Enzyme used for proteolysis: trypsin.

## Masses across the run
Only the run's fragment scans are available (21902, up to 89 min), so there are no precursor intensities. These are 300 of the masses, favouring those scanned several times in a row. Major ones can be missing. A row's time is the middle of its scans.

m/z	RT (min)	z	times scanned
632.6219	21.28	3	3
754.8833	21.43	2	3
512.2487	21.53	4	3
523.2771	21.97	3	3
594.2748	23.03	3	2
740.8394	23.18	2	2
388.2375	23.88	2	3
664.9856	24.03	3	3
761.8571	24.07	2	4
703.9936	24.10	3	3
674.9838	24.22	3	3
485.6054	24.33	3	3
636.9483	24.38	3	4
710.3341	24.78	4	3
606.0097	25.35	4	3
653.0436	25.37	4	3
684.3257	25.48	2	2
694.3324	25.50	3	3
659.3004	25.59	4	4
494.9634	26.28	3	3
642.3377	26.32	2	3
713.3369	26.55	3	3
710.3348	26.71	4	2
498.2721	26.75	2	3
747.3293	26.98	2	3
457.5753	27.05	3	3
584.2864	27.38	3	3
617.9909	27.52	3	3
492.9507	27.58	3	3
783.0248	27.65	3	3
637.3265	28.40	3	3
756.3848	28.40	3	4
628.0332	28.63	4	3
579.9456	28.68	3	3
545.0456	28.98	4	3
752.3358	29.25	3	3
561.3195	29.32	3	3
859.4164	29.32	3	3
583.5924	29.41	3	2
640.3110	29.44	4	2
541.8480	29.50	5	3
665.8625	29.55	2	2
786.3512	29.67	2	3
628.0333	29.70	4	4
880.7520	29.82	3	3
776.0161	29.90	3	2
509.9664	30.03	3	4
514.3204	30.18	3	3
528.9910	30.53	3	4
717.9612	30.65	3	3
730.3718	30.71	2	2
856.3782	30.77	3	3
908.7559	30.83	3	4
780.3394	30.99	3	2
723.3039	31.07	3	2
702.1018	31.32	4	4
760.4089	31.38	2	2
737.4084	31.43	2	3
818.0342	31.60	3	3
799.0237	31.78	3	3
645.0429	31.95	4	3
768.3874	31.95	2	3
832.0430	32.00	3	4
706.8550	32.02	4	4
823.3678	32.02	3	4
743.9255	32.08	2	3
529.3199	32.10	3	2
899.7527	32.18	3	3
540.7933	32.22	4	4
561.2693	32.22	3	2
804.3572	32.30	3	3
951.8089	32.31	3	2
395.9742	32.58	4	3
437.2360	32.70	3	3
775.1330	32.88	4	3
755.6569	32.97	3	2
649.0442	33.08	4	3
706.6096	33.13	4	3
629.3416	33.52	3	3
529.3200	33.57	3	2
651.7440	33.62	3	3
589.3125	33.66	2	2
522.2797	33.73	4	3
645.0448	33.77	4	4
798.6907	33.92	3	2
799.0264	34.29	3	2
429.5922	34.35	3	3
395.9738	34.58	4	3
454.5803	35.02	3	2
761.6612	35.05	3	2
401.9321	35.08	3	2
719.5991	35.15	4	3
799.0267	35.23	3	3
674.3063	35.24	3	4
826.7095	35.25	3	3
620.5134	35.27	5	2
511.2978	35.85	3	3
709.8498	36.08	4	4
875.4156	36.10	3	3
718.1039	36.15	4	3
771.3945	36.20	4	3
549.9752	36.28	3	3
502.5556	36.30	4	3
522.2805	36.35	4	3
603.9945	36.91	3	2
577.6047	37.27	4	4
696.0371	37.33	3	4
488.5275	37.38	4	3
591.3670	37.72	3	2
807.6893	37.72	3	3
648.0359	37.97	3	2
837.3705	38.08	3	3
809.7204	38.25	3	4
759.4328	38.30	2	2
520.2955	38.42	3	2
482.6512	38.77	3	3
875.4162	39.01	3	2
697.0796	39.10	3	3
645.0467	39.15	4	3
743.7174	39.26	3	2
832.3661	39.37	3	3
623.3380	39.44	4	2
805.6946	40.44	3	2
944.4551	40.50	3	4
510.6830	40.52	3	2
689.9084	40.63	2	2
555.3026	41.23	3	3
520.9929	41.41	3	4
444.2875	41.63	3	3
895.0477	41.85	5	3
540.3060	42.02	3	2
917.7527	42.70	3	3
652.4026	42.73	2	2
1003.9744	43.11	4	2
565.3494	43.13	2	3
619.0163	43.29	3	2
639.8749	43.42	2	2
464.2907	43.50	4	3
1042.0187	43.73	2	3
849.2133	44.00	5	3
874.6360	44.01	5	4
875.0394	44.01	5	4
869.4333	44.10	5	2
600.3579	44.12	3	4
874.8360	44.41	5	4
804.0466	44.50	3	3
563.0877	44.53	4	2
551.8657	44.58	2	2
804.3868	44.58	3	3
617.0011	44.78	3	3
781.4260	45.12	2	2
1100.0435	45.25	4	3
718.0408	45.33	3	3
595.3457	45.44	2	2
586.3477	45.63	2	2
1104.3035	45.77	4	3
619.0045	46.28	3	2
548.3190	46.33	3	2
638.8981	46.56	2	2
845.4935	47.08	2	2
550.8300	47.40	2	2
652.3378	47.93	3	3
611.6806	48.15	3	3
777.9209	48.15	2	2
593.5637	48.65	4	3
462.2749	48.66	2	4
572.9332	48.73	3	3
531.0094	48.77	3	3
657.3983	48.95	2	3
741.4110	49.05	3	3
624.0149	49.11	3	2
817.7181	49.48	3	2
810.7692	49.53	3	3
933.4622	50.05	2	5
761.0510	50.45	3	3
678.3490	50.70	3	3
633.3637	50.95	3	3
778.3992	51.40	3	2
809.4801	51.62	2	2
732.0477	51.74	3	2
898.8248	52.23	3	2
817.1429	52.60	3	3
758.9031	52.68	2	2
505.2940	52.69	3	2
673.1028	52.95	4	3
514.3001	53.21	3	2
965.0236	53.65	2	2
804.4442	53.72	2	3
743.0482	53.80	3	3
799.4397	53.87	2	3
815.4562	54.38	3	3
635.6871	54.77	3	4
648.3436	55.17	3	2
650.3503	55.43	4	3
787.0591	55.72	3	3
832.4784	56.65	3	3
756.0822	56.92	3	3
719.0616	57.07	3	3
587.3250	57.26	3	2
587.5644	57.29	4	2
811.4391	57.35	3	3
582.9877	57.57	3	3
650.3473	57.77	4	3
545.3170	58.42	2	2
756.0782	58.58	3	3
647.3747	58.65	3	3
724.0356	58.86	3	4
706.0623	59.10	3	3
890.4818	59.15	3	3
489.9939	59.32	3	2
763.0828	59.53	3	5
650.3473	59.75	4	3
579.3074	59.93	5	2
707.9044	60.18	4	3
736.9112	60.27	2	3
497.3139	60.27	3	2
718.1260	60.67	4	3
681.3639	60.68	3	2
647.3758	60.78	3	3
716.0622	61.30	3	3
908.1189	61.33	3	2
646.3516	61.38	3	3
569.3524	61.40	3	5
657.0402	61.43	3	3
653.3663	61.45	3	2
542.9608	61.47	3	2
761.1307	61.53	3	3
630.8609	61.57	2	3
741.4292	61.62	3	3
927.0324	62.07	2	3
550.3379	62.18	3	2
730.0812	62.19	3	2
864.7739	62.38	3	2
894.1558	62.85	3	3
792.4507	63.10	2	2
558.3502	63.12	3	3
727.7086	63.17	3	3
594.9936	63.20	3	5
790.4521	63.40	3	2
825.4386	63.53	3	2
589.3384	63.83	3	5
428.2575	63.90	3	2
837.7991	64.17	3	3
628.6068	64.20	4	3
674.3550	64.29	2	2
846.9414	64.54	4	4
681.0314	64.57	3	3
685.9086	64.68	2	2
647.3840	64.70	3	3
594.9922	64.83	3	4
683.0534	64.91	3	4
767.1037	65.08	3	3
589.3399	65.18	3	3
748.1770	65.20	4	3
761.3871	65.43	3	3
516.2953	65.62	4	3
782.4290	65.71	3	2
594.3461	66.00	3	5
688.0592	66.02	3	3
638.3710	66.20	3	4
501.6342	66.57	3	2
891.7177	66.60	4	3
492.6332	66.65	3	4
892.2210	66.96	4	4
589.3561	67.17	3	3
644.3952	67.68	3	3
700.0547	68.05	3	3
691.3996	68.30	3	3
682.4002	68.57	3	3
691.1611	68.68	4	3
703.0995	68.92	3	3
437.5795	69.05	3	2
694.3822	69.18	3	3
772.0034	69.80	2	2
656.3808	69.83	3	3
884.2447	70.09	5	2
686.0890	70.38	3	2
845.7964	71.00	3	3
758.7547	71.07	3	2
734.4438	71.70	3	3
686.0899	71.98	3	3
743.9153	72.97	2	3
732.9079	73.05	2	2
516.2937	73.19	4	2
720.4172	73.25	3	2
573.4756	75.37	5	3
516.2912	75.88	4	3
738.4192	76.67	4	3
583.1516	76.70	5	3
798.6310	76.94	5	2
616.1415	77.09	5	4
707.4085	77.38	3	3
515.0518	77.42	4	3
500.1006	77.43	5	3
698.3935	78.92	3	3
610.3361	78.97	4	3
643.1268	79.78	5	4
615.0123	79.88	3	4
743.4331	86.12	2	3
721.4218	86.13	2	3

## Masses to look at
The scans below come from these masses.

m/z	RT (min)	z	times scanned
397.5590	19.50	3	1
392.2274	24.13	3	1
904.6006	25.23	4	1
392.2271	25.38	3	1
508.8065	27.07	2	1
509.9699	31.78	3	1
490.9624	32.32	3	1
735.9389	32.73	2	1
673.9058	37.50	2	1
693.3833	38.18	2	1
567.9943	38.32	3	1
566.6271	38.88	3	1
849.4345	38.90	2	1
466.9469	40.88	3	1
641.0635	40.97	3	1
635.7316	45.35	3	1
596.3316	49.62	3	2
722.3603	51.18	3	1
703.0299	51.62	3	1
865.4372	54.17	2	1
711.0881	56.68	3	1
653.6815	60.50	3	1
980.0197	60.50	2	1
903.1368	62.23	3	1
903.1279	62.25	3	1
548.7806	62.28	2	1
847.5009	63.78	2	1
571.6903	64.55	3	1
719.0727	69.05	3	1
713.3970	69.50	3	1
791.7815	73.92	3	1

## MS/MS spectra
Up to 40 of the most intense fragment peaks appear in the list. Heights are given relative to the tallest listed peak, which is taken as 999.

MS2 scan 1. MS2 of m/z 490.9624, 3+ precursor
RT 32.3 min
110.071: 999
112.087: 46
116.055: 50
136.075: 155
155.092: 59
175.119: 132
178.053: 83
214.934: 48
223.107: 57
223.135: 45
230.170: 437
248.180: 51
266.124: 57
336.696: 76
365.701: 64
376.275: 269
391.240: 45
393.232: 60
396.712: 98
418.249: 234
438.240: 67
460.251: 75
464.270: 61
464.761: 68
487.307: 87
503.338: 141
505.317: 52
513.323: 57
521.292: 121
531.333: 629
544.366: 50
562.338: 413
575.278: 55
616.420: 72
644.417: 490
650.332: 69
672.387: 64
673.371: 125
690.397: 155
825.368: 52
Match: [TMT6plex]-STLIHQGEK[TMT6plex]
Certainty: very high
Ions assigned:
y1	376.28
y2	505.32
y3	562.34
y4	690.40
b2	418.25
b3	531.33
b4	644.42
b5^2	391.24
y2-H2O	487.31
y4-H2O	672.39
y4-NH3	673.37
y4-H2O^2	336.70
b3-H2O	513.32
a3	503.34
a4	616.42
internal-HQ	266.12
Imm-H	110.07
tag ion	230.17

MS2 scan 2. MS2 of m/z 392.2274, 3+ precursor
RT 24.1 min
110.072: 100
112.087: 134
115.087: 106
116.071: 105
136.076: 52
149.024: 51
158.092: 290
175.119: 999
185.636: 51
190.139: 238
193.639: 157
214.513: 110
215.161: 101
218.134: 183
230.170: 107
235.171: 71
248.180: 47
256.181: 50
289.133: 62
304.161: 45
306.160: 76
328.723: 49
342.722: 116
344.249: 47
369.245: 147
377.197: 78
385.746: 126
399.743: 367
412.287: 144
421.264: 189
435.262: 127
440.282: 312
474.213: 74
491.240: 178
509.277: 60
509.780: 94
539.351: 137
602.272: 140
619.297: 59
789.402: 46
Match: [TMT6plex]-RAVQNAMR
Certainty: very high
Ions assigned:
y1	175.12
y2	306.16
y3	377.20
y4	491.24
y5	619.30
y7	789.40
b1^2	193.64
b4^2	342.72
b5^2	399.74
b6^2	435.26
y1-NH3	158.09
y2-NH3	289.13
y4-NH3	474.21
y5-NH3	602.27
b2-NH3	440.28
b3-NH3	539.35
Imm-R-NH3	112.09
tag ion	230.17

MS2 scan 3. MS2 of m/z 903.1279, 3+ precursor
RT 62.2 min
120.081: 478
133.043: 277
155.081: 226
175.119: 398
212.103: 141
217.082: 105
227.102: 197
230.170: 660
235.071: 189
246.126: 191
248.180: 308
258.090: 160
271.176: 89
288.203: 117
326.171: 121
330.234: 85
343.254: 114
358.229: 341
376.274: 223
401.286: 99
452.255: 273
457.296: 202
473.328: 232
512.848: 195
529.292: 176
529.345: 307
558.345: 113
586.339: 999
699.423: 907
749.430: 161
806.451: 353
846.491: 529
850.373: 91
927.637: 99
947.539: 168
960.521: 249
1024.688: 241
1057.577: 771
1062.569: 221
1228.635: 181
Match: [TMT6plex]-QVEIFTDGSC[Carbamidomethyl]LGNPGPGGYGAILR
Certainty: very high
Ions assigned:
y1	175.12
y2	288.20
y3	401.29
y5	529.35
y7	749.43
y8	806.45
y9^2	452.26
y10	960.52
y11	1057.58
y11^2	529.29
y13	1228.64
b1	358.23
b2	457.30
b3	586.34
b4	699.42
b5	846.49
b6	947.54
b7	1062.57
y2-NH3	271.18
a1	330.23
a3	558.35
internal-PG	155.08
internal-NP	212.10
internal-TD	217.08
Imm-F	120.08
Imm-C(cam)	133.04
tag ion	230.17

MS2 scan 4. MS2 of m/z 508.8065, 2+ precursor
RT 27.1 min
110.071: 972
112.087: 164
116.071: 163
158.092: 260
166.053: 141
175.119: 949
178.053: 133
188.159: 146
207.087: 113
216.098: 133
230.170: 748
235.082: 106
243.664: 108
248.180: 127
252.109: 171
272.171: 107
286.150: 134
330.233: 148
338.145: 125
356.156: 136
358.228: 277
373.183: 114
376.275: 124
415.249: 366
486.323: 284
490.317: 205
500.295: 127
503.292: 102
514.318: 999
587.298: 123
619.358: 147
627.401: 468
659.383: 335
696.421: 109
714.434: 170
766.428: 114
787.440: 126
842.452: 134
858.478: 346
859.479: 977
Match: [TMT6plex]-QGVISQR
Certainty: very high
Ions assigned:
y1	175.12
y4	503.29
y6	659.38
b1	358.23
b2	415.25
b3	514.32
b4	627.40
b5	714.43
y1-NH3	158.09
y2-NH3	286.15
y3-NH3	373.18
b5-H2O	696.42
a1	330.23
a3	486.32
precursor-NH3^2	500.30
internal-SQ	216.10
Imm-R-NH3	112.09
tag ion	230.17

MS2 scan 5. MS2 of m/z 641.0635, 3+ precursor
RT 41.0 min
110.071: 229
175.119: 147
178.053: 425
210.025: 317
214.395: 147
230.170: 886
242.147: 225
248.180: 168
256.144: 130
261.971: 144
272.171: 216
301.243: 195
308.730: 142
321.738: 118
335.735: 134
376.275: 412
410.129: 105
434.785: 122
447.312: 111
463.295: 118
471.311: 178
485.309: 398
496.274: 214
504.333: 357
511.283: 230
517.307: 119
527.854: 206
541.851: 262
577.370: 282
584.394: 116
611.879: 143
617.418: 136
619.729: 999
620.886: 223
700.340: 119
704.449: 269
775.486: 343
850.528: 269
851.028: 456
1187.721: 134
Match: [TMT6plex]-M[Oxidation]K[TMT6plex]PTTIASLQK[TMT6plex]
Certainty: very high
Ions assigned:
y1	376.28
y2	504.33
y3	617.42
y4	704.45
y5	775.49
y9	1187.72
b5^2	517.31
precursor-CH4SO^3	619.73
tag ion	230.17

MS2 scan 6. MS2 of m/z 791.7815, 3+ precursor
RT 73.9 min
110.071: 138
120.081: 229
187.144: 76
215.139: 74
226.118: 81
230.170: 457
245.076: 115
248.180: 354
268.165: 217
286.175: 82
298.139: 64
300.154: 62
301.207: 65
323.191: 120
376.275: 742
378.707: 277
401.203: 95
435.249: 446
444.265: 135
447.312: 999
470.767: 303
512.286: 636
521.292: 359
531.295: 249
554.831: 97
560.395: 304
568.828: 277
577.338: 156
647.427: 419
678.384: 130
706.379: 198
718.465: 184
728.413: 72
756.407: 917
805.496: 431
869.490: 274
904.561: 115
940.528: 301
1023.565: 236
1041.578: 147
Match: [TMT6plex]-VDSPQLATLADEVSASLAK[TMT6plex]
Certainty: very high
Ions assigned:
y1	376.28
y2	447.31
y3	560.40
y4	647.43
y5	718.47
y6	805.50
y7	904.56
b2	444.27
b3	531.30
b5	756.41
b6	869.49
b7	940.53
b8	1041.58
b8-H2O	1023.57
a5	728.41
internal-TL-CO	187.14
internal-TL	215.14
internal-PQ	226.12
internal-DE	245.08
internal-LAT-H2O	268.17
internal-LAT	286.18
internal-LAD	300.15
internal-TLAD	401.20
tag ion	230.17

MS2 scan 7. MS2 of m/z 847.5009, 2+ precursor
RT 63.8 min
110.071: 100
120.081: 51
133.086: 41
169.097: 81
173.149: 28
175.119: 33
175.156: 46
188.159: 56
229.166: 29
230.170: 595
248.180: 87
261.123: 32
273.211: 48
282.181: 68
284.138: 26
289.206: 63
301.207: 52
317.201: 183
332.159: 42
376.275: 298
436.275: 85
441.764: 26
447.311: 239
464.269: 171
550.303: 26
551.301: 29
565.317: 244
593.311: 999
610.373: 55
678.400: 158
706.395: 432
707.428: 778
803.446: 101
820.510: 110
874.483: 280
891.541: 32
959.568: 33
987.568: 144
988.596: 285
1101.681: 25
Match: [TMT6plex]-SFELPALPYAK[TMT6plex]
Certainty: very high
Ions assigned:
y1	376.28
y2	447.31
y3	610.37
y4	707.43
y5	820.51
y6	891.54
y7	988.60
y8	1101.68
b1	317.20
b2	464.27
b3	593.31
b4	706.40
b5	803.45
b6	874.48
b7	987.57
a1	289.21
a2	436.28
a3	565.32
a4	678.40
a7	959.57
internal-PA	169.10
internal-PY	261.12
internal-LPA	282.18
internal-PYA	332.16
Imm-F	120.08
tag ion	230.17

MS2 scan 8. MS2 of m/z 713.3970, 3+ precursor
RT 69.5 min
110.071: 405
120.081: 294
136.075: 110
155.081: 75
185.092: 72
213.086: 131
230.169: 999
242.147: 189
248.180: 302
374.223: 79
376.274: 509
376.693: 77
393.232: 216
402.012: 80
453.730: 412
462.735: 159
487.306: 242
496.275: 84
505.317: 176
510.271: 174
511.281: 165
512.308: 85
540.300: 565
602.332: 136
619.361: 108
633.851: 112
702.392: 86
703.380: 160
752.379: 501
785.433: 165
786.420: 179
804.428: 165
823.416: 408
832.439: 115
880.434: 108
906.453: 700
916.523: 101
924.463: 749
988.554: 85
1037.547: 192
Match: [TMT6plex]-YFPDATILALTTN[Ammonia-loss]EK[TMT6plex]
Certainty: moderate
Ions assigned:
y1	376.27
y2	505.32
y3	602.33
y4	703.38
y5	804.43
y7	988.55
b1	393.23
b2	540.30
b4	752.38
b5	823.42
b6	924.46
b7	1037.55
y2-H2O	487.31
y5-H2O	786.42
b6-H2O	906.45
a2	512.31
internal-PD-CO	185.09
internal-PD	213.09
Imm-F	120.08
Imm-Y	136.08
tag ion	230.17

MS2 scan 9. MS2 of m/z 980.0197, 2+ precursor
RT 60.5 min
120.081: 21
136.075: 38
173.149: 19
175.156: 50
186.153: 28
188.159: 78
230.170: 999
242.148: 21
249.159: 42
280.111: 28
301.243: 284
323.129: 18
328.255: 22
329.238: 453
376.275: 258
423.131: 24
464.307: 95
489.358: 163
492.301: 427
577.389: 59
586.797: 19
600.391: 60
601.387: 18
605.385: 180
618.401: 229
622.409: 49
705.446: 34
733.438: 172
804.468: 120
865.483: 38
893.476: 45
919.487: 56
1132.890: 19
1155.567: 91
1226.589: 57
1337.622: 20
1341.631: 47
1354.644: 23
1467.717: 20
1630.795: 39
Match: [TMT6plex]-VYLQC[Carbamidomethyl]FDADELK[TMT6plex]
Certainty: very high
Ions assigned:
y1	376.28
y2	489.36
y3	618.40
y5	804.47
y6	919.49
y9	1354.64
y11	1630.80
b1	329.24
b2	492.30
b3	605.39
b4	733.44
b5	893.48
b7	1155.57
b9	1341.63
y3-H2O	600.39
y9-NH3	1337.62
a1	301.24
a2	464.31
a3	577.39
a4	705.45
a5	865.48
internal-LQ	242.15
internal-C[Carbamidomethyl]FD	423.13
Imm-F	120.08
Imm-Y	136.08
tag ion	230.17

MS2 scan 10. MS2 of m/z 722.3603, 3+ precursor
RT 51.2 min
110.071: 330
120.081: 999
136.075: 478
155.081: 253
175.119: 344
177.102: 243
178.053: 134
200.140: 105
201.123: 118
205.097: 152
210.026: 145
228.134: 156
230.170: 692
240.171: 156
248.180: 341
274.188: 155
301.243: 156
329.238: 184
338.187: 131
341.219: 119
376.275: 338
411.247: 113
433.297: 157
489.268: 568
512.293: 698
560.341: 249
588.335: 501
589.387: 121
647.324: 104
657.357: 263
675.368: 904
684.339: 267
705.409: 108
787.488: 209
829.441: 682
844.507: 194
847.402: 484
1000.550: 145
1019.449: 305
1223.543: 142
Match: [TMT6plex]-VC[Carbamidomethyl]VSPGIGFGDYGDTHVR
Certainty: very high
Ions assigned:
y1	175.12
y2	274.19
y3	411.25
y4	512.29
y6	684.34
y7	847.40
y9	1019.45
y11	1223.54
b1	329.24
b2	489.27
b3	588.34
b4	675.37
b6	829.44
b4-H2O	657.36
a1	301.24
a3	560.34
internal-PG	155.08
internal-GF-CO	177.10
internal-GF	205.10
internal-GIG	228.13
Imm-H	110.07
Imm-F	120.08
Imm-Y	136.08
tag ion	230.17

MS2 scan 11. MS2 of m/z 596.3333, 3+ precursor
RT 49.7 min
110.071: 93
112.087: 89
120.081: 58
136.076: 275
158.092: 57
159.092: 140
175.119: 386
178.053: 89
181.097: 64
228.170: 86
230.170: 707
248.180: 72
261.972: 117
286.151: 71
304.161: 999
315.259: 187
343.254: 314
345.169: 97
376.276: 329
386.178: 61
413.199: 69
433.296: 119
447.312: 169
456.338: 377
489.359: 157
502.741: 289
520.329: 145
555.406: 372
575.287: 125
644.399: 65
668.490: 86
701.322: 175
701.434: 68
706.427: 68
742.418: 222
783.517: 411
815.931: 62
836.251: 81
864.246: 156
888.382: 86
Match: [TMT6plex]-IIVIDVSENRDER
Certainty: very high
Ions assigned:
y1	175.12
y2	304.16
y4	575.29
y5^2	345.17
y8^2	502.74
b1	343.25
b2	456.34
b3	555.41
b4	668.49
b5	783.52
b11^2	742.42
y1-NH3	158.09
y2-H2O	286.15
y7-NH3	888.38
a1	315.26
internal-NRD	386.18
Imm-R-NH3	112.09
tag ion	230.17

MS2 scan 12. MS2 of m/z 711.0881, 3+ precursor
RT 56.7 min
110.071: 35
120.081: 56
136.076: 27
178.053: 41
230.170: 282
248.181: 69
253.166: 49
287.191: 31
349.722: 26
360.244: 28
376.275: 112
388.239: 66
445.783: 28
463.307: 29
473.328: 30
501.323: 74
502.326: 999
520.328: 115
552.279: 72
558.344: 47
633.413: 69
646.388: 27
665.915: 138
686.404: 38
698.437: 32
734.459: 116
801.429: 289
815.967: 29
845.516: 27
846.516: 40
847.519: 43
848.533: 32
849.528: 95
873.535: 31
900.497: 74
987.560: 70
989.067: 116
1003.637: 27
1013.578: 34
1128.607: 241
Match: [TMT6plex]-GTLGQDVIDIRTLGSK[TMT6plex]
Certainty: very high
Ions assigned:
y1	376.28
y2	463.31
y3	520.33
y4	633.41
y5	734.46
y6^2	445.78
y7	1003.64
y7^2	502.33
y10^2	665.92
y13^2	815.97
b1	287.19
b2	388.24
b3	501.32
b4	558.34
b5	686.40
b6	801.43
b7	900.50
b8	1013.58
b9	1128.61
y6-NH3	873.54
a2	360.24
a3	473.33
tag ion	230.17

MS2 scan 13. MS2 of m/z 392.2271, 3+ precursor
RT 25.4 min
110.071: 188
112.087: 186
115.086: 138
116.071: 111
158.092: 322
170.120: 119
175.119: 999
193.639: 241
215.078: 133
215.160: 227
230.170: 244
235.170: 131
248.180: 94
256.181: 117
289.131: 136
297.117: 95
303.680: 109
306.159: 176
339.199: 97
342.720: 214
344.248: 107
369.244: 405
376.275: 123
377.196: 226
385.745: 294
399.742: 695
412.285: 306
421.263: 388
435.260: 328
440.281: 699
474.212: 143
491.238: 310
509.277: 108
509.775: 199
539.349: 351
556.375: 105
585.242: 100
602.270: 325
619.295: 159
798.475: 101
The same precursor as scan 2. Shared peaks include that scan's b4^2, b5^2, b6^2, y1, y2, y3, y4 and y5.
Match: [TMT6plex]-RAVQNAMR
Certainty: very high
Ions assigned:
y1	175.12
y2	306.16
y3	377.20
y4	491.24
y5	619.30
b1^2	193.64
b3	556.38
b4^2	342.72
b5	798.48
b5^2	399.74
b6^2	435.26
y1-NH3	158.09
y2-NH3	289.13
y4-NH3	474.21
y5-NH3	602.27
b2-NH3	440.28
b3-NH3	539.35
Imm-R-NH3	112.09
tag ion	230.17

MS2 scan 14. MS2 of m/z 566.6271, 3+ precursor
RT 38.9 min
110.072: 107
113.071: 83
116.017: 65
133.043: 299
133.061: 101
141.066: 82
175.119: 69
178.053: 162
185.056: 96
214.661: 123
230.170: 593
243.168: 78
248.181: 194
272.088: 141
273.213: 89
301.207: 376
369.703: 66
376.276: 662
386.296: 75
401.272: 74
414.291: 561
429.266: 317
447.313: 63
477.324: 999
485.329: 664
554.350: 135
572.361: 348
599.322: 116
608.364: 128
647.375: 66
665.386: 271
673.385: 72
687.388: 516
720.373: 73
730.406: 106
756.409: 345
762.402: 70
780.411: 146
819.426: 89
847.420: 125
Match: [TMT6plex]-AIASDC[Carbamidomethyl]ADGMTK[TMT6plex]
Certainty: very high
Ions assigned:
y1	376.28
y2	477.32
y3	608.36
y4	665.39
y5	780.41
b1	301.21
b2	414.29
b3	485.33
b4	572.36
b5	687.39
b6	847.42
y4-H2O	647.38
y5-H2O	762.40
b4-H2O	554.35
a1	273.21
a2	386.30
a6	819.43
Imm-C(cam)	133.04
tag ion	230.17

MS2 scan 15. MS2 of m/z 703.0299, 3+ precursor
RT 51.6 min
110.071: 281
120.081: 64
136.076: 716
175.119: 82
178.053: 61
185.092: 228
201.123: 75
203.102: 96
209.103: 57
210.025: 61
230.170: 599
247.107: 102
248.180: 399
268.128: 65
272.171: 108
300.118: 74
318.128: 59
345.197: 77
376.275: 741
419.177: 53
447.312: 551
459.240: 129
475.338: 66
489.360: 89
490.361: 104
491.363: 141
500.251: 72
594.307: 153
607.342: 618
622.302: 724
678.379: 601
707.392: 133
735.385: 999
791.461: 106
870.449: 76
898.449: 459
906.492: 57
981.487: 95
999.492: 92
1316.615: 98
Match: [TMT6plex]-DGGYLYTTTDIAC[Carbamidomethyl]AK[TMT6plex]
Certainty: very high
Ions assigned:
y1	376.28
y2	447.31
y3	607.34
y4	678.38
y5	791.46
y6	906.49
b1	345.20
b3	459.24
b4	622.30
b5	735.39
b6	898.45
b7	999.49
b10	1316.62
b7-H2O	981.49
a4	594.31
a5	707.39
a6	870.45
internal-TT-H2O	185.09
internal-TT	203.10
internal-TTD-H2O	300.12
internal-TTD	318.13
internal-TTTD	419.18
Imm-Y	136.08
tag ion	230.17

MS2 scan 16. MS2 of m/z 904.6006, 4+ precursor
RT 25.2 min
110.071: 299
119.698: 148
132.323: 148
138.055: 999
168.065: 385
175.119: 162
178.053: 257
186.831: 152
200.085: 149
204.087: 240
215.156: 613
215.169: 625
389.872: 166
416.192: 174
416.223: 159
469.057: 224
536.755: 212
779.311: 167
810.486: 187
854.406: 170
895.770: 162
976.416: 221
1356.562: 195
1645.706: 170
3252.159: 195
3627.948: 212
Match: no reliable match

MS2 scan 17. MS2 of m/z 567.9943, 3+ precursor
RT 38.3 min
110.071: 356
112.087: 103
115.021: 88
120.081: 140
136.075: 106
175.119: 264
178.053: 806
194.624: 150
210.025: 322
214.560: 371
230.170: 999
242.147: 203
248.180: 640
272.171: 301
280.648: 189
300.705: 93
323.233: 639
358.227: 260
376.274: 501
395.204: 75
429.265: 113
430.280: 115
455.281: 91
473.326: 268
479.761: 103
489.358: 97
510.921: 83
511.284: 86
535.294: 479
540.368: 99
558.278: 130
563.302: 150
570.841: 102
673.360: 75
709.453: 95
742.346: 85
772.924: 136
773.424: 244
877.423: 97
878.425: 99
Match: [TMT6plex]-FADEQGVPRPK[TMT6plex]
Certainty: high
Ions assigned:
y1	376.27
y2	473.33
b3	563.30
b6	877.42
y4-NH3	709.45
Imm-R-NH3	112.09
Imm-F	120.08
tag ion	230.17
b6+i	878.43

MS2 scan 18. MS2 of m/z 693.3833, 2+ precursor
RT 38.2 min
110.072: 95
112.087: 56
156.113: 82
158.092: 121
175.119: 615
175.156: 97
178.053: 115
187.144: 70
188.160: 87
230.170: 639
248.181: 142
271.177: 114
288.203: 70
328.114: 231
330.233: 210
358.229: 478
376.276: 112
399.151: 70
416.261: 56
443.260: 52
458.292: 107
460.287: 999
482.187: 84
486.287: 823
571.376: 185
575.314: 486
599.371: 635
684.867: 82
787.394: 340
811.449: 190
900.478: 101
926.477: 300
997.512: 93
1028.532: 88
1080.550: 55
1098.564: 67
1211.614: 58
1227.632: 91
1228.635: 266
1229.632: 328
Match: [TMT6plex]-QQLPDDATLR
Certainty: very high
Ions assigned:
y1	175.12
y2	288.20
y4	460.29
y5	575.31
y7	787.39
y8	900.48
y9	1028.53
b1	358.23
b2	486.29
b3	599.37
b5	811.45
b6	926.48
b7	997.51
b8	1098.56
y1-NH3	158.09
y2-NH3	271.18
y4-NH3	443.26
b8-H2O	1080.55
a1	330.23
a2	458.29
a3	571.38
precursor-NH3^2	684.87
internal-PDD	328.11
internal-PDDA	399.15
Imm-R-NH3	112.09
tag ion	230.17

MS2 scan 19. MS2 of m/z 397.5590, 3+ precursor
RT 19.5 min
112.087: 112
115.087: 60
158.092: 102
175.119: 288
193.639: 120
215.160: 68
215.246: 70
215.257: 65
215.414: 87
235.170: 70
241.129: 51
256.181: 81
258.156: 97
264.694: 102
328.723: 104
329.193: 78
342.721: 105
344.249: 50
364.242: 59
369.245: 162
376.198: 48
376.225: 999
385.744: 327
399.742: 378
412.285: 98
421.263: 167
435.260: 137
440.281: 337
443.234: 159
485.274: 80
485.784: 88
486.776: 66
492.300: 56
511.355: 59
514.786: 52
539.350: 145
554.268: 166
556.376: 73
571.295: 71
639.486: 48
Against scan 2, this peptide measures about 15.99 Da heavier. The peaks in common include that scan's b1^2, b4^2, b5^2, b6^2 and y1.
Match: [TMT6plex]-RAVQNAM[Oxidation]R
Certainty: very high
Ions assigned:
y1	175.12
b1^2	193.64
b3	556.38
b4^2	342.72
b5^2	399.74
b6^2	435.26
y1-NH3	158.09
y2-CH4SO	258.16
y3-CH4SO	329.19
y4-CH4SO	443.23
y5-CH4SO	571.30
b2-NH3	440.28
b3-NH3	539.35
precursor-CH4SO^3	376.23
Imm-R-NH3	112.09

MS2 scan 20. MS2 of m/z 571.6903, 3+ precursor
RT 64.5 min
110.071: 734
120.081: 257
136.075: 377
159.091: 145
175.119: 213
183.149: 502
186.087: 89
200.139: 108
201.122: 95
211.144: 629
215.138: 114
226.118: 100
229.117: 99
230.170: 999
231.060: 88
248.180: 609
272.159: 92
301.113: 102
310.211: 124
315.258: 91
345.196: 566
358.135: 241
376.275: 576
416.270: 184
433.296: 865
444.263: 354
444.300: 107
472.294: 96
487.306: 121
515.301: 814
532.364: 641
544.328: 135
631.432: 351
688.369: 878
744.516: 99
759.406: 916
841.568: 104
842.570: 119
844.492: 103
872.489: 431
Match: [TMT6plex]-TLEDAIPLVVGK[TMT6plex]
Certainty: very high
Ions assigned:
y1	376.28
y2	433.30
y3	532.36
y4	631.43
y5	744.52
y6	841.57
b2	444.30
b4	688.37
b5	759.41
b6	872.49
y2-NH3	416.27
a6	844.49
internal-PLV	310.21
tag ion	230.17

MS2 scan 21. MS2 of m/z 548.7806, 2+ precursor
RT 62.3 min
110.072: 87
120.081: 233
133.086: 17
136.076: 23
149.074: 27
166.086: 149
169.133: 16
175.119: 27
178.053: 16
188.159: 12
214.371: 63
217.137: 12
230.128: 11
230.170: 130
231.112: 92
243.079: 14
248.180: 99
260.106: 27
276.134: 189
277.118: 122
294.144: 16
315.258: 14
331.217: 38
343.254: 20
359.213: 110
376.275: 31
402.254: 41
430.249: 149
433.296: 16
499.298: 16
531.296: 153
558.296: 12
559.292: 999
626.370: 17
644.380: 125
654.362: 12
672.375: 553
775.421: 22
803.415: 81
Match: [TMT6plex]-EAELMQF
Certainty: very high
Ions assigned:
y1	166.09
y2	294.14
b1	359.21
b2	430.25
b3	559.29
b4	672.38
b5	803.42
y2-H2O	276.13
y2-NH3	277.12
b4-H2O	654.36
a1	331.22
a2	402.25
a3	531.30
a4	644.38
a5	775.42
internal-MQ	260.11
Imm-F	120.08
tag ion	230.17

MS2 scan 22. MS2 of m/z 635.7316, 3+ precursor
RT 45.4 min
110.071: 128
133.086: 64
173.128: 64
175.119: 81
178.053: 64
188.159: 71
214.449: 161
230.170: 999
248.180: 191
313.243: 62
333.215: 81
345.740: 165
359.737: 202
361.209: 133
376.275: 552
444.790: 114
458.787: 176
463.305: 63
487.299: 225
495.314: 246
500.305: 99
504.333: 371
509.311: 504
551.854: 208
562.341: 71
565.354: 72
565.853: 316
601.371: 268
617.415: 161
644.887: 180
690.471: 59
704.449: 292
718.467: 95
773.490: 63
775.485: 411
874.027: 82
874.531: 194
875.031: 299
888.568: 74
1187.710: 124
Against scan 5, this peptide measures about 16.00 Da lighter. Recurring here: scan 5's y1, y2, y3, y4, y5 and y9. Shifted by that mass, divided by the ion's charge: that scan's b5^2 to 509.31.
Match: [TMT6plex]-MK[TMT6plex]PTTIASLQK[TMT6plex]
Certainty: very high
Ions assigned:
y1	376.28
y2	504.33
y3	617.42
y4	704.45
y5	775.49
y6	888.57
y6^2	444.79
y7^2	495.31
y9	1187.71
b1	361.21
b2	718.47
b2^2	359.74
b4^2	458.79
b5^2	509.31
b6^2	565.85
b7^2	601.37
b8^2	644.89
b5-H2O^2	500.31
a1	333.22
a2	690.47
tag ion	230.17

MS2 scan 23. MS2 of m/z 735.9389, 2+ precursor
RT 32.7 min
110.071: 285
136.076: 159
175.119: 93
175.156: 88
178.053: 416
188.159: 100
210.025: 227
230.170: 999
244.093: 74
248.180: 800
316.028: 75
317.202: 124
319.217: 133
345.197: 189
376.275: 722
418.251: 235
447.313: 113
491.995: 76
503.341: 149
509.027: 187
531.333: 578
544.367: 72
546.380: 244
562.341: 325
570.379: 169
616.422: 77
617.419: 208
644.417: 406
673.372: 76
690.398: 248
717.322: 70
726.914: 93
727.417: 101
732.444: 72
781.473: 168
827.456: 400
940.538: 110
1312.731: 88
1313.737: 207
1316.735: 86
The same neutral mass as scan 1, in a different charge state and at about the same time. Shared peaks include scan 1's b2, b3, b4, y1, y3 and y4.
Match: [TMT6plex]-STLIHQGEK[TMT6plex]
Certainty: very high
Ions assigned:
y1	376.28
y3	562.34
y4	690.40
y5	827.46
y6	940.54
b1	317.20
b2	418.25
b3	531.33
b4	644.42
b5	781.47
y4-NH3	673.37
a3	503.34
a4	616.42
precursor-NH3^2	727.42
Imm-H	110.07
tag ion	230.17

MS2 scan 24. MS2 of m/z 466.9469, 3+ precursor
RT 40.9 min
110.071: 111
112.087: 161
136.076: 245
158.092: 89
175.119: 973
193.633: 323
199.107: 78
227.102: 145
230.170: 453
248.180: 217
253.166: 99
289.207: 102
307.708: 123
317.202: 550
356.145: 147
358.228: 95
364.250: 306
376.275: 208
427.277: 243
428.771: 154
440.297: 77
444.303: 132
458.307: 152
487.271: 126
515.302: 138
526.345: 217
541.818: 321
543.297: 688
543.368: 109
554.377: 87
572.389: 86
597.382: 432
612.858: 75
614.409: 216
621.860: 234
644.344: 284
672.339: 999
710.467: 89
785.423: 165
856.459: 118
Match: [TMT6plex]-SPEEIAVLRR
Certainty: very high
Ions assigned:
y1	175.12
y3	444.30
y4	543.37
y5	614.41
y5^2	307.71
y6^2	364.25
y7^2	428.77
y9^2	541.82
b1	317.20
b3	543.30
b4	672.34
b5	785.42
b6	856.46
b9^2	612.86
y1-NH3	158.09
y3-NH3	427.28
y4-NH3	526.35
y5-NH3	597.38
y6-NH3	710.47
a1	289.21
a3	515.30
a4	644.34
internal-PE-CO	199.11
internal-PE	227.10
internal-PEE	356.15
internal-AVLR	440.30
Imm-R-NH3	112.09
tag ion	230.17

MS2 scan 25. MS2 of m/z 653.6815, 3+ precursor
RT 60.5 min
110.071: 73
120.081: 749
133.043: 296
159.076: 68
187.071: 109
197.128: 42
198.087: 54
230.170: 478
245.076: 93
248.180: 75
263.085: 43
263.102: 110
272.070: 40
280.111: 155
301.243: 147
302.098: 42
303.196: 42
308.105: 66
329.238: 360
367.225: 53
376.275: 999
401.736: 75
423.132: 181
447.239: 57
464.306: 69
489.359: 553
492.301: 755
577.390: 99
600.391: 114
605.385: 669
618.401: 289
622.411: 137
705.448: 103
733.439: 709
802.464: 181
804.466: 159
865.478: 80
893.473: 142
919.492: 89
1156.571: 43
The same neutral mass as scan 9, at another charge and at about the same time. Recurring here: scan 9's b3, b4, b5, y1, y2, y3, y5 and y6.
Match: [TMT6plex]-VYLQC[Carbamidomethyl]FDADELK[TMT6plex]
Certainty: very high
Ions assigned:
y1	376.28
y2	489.36
y3	618.40
y5	804.47
y6	919.49
b1	329.24
b2	492.30
b3	605.39
b4	733.44
b5	893.47
y3-H2O	600.39
a1	301.24
a2	464.31
a3	577.39
a4	705.45
a5	865.48
internal-DA-CO	159.08
internal-DA	187.07
internal-DE	245.08
internal-FD	263.10
internal-C[Carbamidomethyl]F-CO	280.11
internal-DAD	302.10
internal-C[Carbamidomethyl]F	308.11
internal-C[Carbamidomethyl]FD	423.13
Imm-F	120.08
Imm-C(cam)	133.04
tag ion	230.17

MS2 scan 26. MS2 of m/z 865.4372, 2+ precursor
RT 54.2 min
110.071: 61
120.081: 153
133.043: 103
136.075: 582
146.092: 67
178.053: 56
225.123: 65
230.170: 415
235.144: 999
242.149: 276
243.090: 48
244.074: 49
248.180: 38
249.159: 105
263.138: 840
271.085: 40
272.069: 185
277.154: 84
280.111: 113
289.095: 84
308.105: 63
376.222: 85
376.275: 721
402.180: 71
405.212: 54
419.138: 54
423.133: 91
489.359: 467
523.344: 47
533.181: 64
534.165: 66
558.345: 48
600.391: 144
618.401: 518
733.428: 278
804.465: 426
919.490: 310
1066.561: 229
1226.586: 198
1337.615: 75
Compared with scan 25, this peptide measures about 229.16 Da lighter. Shared peaks include that scan's y1, y2, y3, y5 and y6. Moved by the same mass: that scan's b2 to 263.14, b3 to 376.22.
Match: VYLQC[Carbamidomethyl]FDADELK[TMT6plex]
Certainty: very high
Ions assigned:
y1	376.28
y2	489.36
y3	618.40
y4	733.43
y5	804.47
y6	919.49
y7	1066.56
y8	1226.59
b2	263.14
b3	376.22
y3-H2O	600.39
y9-NH3	1337.62
a2	235.14
internal-LQ	242.15
internal-YL-CO	249.16
internal-YL	277.15
internal-C[Carbamidomethyl]F-CO	280.11
internal-QC[Carbamidomethyl]	289.10
internal-C[Carbamidomethyl]F	308.11
internal-LQC[Carbamidomethyl]	402.18
internal-YLQ	405.21
internal-C[Carbamidomethyl]FD	423.13
Imm-F	120.08
Imm-C(cam)	133.04
Imm-Y	136.08
tag ion	230.17

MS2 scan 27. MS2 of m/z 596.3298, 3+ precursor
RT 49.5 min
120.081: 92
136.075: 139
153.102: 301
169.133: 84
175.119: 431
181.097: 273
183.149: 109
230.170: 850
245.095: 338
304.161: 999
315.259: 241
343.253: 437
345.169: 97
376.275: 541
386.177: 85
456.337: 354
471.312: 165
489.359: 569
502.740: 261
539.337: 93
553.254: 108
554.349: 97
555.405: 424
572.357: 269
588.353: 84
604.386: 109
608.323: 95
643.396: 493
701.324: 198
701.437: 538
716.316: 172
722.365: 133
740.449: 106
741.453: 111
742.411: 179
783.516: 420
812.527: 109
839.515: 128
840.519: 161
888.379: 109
The same precursor as scan 11 and at about the same time. Recurring here: that scan's b2, b3, b5, b11^2, y1, y2, y5^2 and y8^2.
Match: [TMT6plex]-IIVIDVSENRDER
Certainty: high
Ions assigned:
y1	175.12
y2	304.16
y5^2	345.17
y8^2	502.74
b1	343.25
b2	456.34
b3	555.41
b5	783.52
b11^2	742.41
y7-NH3	888.38
a1	315.26
internal-NRD	386.18
tag ion	230.17

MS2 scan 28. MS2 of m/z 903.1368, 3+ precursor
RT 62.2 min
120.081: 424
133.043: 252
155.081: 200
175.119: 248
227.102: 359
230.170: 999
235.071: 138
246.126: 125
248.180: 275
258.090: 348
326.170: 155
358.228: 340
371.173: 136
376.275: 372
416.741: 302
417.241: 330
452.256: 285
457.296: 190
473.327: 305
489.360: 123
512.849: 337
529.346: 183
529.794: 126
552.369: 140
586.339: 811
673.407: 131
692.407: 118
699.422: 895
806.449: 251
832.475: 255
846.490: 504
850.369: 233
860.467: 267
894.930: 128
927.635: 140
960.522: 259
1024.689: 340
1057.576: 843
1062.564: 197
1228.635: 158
Same precursor as scan 3 and at about the same time. Shared peaks include that scan's b7, y1, y5, y8, y9^2, y10, y11 and y13.
Match: [TMT6plex]-QVEIFTDGSC[Carbamidomethyl]LGNPGPGGYGAILR
Certainty: high
Ions assigned:
y1	175.12
y5	529.35
y6	692.41
y8	806.45
y9^2	452.26
y10	960.52
y11	1057.58
y13	1228.64
b1	358.23
b2	457.30
b3	586.34
b4	699.42
b5	846.49
b7	1062.56
internal-PG	155.08
Imm-F	120.08
Imm-C(cam)	133.04
tag ion	230.17

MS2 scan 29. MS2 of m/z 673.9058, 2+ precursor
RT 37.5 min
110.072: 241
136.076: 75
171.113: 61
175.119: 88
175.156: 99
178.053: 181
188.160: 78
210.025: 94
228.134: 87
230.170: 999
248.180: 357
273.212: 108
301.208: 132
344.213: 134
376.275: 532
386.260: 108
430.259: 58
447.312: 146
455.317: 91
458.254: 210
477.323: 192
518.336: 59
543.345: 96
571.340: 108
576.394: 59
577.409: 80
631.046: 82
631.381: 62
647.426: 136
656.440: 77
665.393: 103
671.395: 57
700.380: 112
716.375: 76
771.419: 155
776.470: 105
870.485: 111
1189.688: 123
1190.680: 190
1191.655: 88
Match: [TMT6plex]-NNIEAVTK[TMT6plex]
Certainty: very high
Ions assigned:
y1	376.28
y2	477.32
y3	576.39
y4	647.43
y5	776.47
b1	344.21
b2	458.25
b3	571.34
b4	700.38
b5	771.42
b6	870.49
a2	430.26
a3	543.35
precursor-NH3^2	665.39
tag ion	230.17

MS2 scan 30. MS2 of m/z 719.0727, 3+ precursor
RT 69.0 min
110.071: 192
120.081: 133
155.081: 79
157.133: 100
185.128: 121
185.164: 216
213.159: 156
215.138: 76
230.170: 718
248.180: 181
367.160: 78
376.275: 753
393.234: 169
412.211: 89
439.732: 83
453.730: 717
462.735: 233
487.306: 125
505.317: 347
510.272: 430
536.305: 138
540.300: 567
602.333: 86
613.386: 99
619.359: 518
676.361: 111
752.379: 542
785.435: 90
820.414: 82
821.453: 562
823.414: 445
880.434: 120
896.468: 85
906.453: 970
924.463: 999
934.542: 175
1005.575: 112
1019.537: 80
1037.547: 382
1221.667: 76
Match: [TMT6plex]-YFPDATILALTTNEK[TMT6plex]
Certainty: very high
Ions assigned:
y1	376.28
y2	505.32
y3	619.36
y5	821.45
y6	934.54
y7	1005.58
b1	393.23
b2	540.30
b4	752.38
b5	823.41
b6	924.46
b7	1037.55
b9	1221.67
y2-H2O	487.31
y3-NH3	602.33
b6-H2O	906.45
b7-H2O	1019.54
a6	896.47
internal-LA-CO	157.13
internal-LA	185.13
internal-TI	215.14
Imm-F	120.08
tag ion	230.17

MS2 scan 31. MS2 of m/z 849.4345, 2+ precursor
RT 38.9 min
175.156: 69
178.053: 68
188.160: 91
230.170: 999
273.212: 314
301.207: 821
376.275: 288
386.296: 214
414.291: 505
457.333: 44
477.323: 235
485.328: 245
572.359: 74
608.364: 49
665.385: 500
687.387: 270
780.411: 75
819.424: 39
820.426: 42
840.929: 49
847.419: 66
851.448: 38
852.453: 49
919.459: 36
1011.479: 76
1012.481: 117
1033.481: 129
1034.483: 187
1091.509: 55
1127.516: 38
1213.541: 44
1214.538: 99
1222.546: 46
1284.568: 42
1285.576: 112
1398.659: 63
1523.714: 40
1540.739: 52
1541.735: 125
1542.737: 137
The same neutral mass as scan 14, in a different charge state and at about the same time. The peaks in common include that scan's b4, b5, b6, y1, y2, y3, y4 and y5.
Match: [TMT6plex]-AIASDC[Carbamidomethyl]ADGMTK[TMT6plex]
Certainty: very high
Ions assigned:
y1	376.28
y2	477.32
y3	608.36
y4	665.39
y5	780.41
y6	851.45
y7	1011.48
y9	1213.54
y10	1284.57
b1	301.21
b2	414.29
b3	485.33
b4	572.36
b5	687.39
b6	847.42
b8	1033.48
a1	273.21
a2	386.30
a3	457.33
a6	819.42
tag ion	230.17

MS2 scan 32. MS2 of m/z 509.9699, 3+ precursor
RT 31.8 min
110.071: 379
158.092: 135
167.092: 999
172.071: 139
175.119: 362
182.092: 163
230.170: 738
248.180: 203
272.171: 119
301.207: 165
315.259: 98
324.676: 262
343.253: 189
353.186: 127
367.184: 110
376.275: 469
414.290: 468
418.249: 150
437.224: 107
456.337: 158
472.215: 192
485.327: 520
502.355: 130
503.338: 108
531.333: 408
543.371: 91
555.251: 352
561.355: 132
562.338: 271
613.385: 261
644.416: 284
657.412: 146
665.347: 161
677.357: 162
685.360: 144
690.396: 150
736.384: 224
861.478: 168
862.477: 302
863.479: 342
Compared with scan 1, the neutral mass is about 57.02 Da heavier. The peaks in common include scan 1's b2, b3, b4, y1, y3 and y4.
Match: [TMT6plex]-STLIH[Carbamidomethyl]QGEK[TMT6plex]
Certainty: high
Ions assigned:
y1	376.28
y3	562.34
y4	690.40
b2	418.25
b3	531.33
b4	644.42
a3	503.34
Imm-H	110.07
tag ion	230.17

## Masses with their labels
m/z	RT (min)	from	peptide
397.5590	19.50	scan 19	[TMT6plex]-RAVQNAM[Oxidation]R
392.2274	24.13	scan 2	[TMT6plex]-RAVQNAMR
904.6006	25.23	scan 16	unlabelled
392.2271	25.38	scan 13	[TMT6plex]-RAVQNAMR
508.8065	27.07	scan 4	[TMT6plex]-QGVISQR
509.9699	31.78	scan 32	[TMT6plex]-STLIH[Carbamidomethyl]QGEK[TMT6plex]
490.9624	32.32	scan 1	[TMT6plex]-STLIHQGEK[TMT6plex]
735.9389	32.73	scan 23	[TMT6plex]-STLIHQGEK[TMT6plex]
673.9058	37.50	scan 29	[TMT6plex]-NNIEAVTK[TMT6plex]
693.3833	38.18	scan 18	[TMT6plex]-QQLPDDATLR
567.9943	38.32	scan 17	[TMT6plex]-FADEQGVPRPK[TMT6plex]
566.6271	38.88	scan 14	[TMT6plex]-AIASDC[Carbamidomethyl]ADGMTK[TMT6plex]
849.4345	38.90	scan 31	[TMT6plex]-AIASDC[Carbamidomethyl]ADGMTK[TMT6plex]
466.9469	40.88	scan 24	[TMT6plex]-SPEEIAVLRR
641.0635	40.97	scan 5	[TMT6plex]-M[Oxidation]K[TMT6plex]PTTIASLQK[TMT6plex]
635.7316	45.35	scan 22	[TMT6plex]-MK[TMT6plex]PTTIASLQK[TMT6plex]
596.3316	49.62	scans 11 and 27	[TMT6plex]-IIVIDVSENRDER
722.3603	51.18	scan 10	[TMT6plex]-VC[Carbamidomethyl]VSPGIGFGDYGDTHVR
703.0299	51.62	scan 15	[TMT6plex]-DGGYLYTTTDIAC[Carbamidomethyl]AK[TMT6plex]
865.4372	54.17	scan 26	VYLQC[Carbamidomethyl]FDADELK[TMT6plex]
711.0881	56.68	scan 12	[TMT6plex]-GTLGQDVIDIRTLGSK[TMT6plex]
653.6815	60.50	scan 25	[TMT6plex]-VYLQC[Carbamidomethyl]FDADELK[TMT6plex]
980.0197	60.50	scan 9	[TMT6plex]-VYLQC[Carbamidomethyl]FDADELK[TMT6plex]
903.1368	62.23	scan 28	[TMT6plex]-QVEIFTDGSC[Carbamidomethyl]LGNPGPGGYGAILR
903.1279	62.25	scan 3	[TMT6plex]-QVEIFTDGSC[Carbamidomethyl]LGNPGPGGYGAILR
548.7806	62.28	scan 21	[TMT6plex]-EAELMQF
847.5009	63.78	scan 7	[TMT6plex]-SFELPALPYAK[TMT6plex]
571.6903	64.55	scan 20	[TMT6plex]-TLEDAIPLVVGK[TMT6plex]
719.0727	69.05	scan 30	[TMT6plex]-YFPDATILALTTNEK[TMT6plex]
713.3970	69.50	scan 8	[TMT6plex]-YFPDATILALTTN[Ammonia-loss]EK[TMT6plex] (uncertain)
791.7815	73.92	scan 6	[TMT6plex]-VDSPQLATLADEVSASLAK[TMT6plex]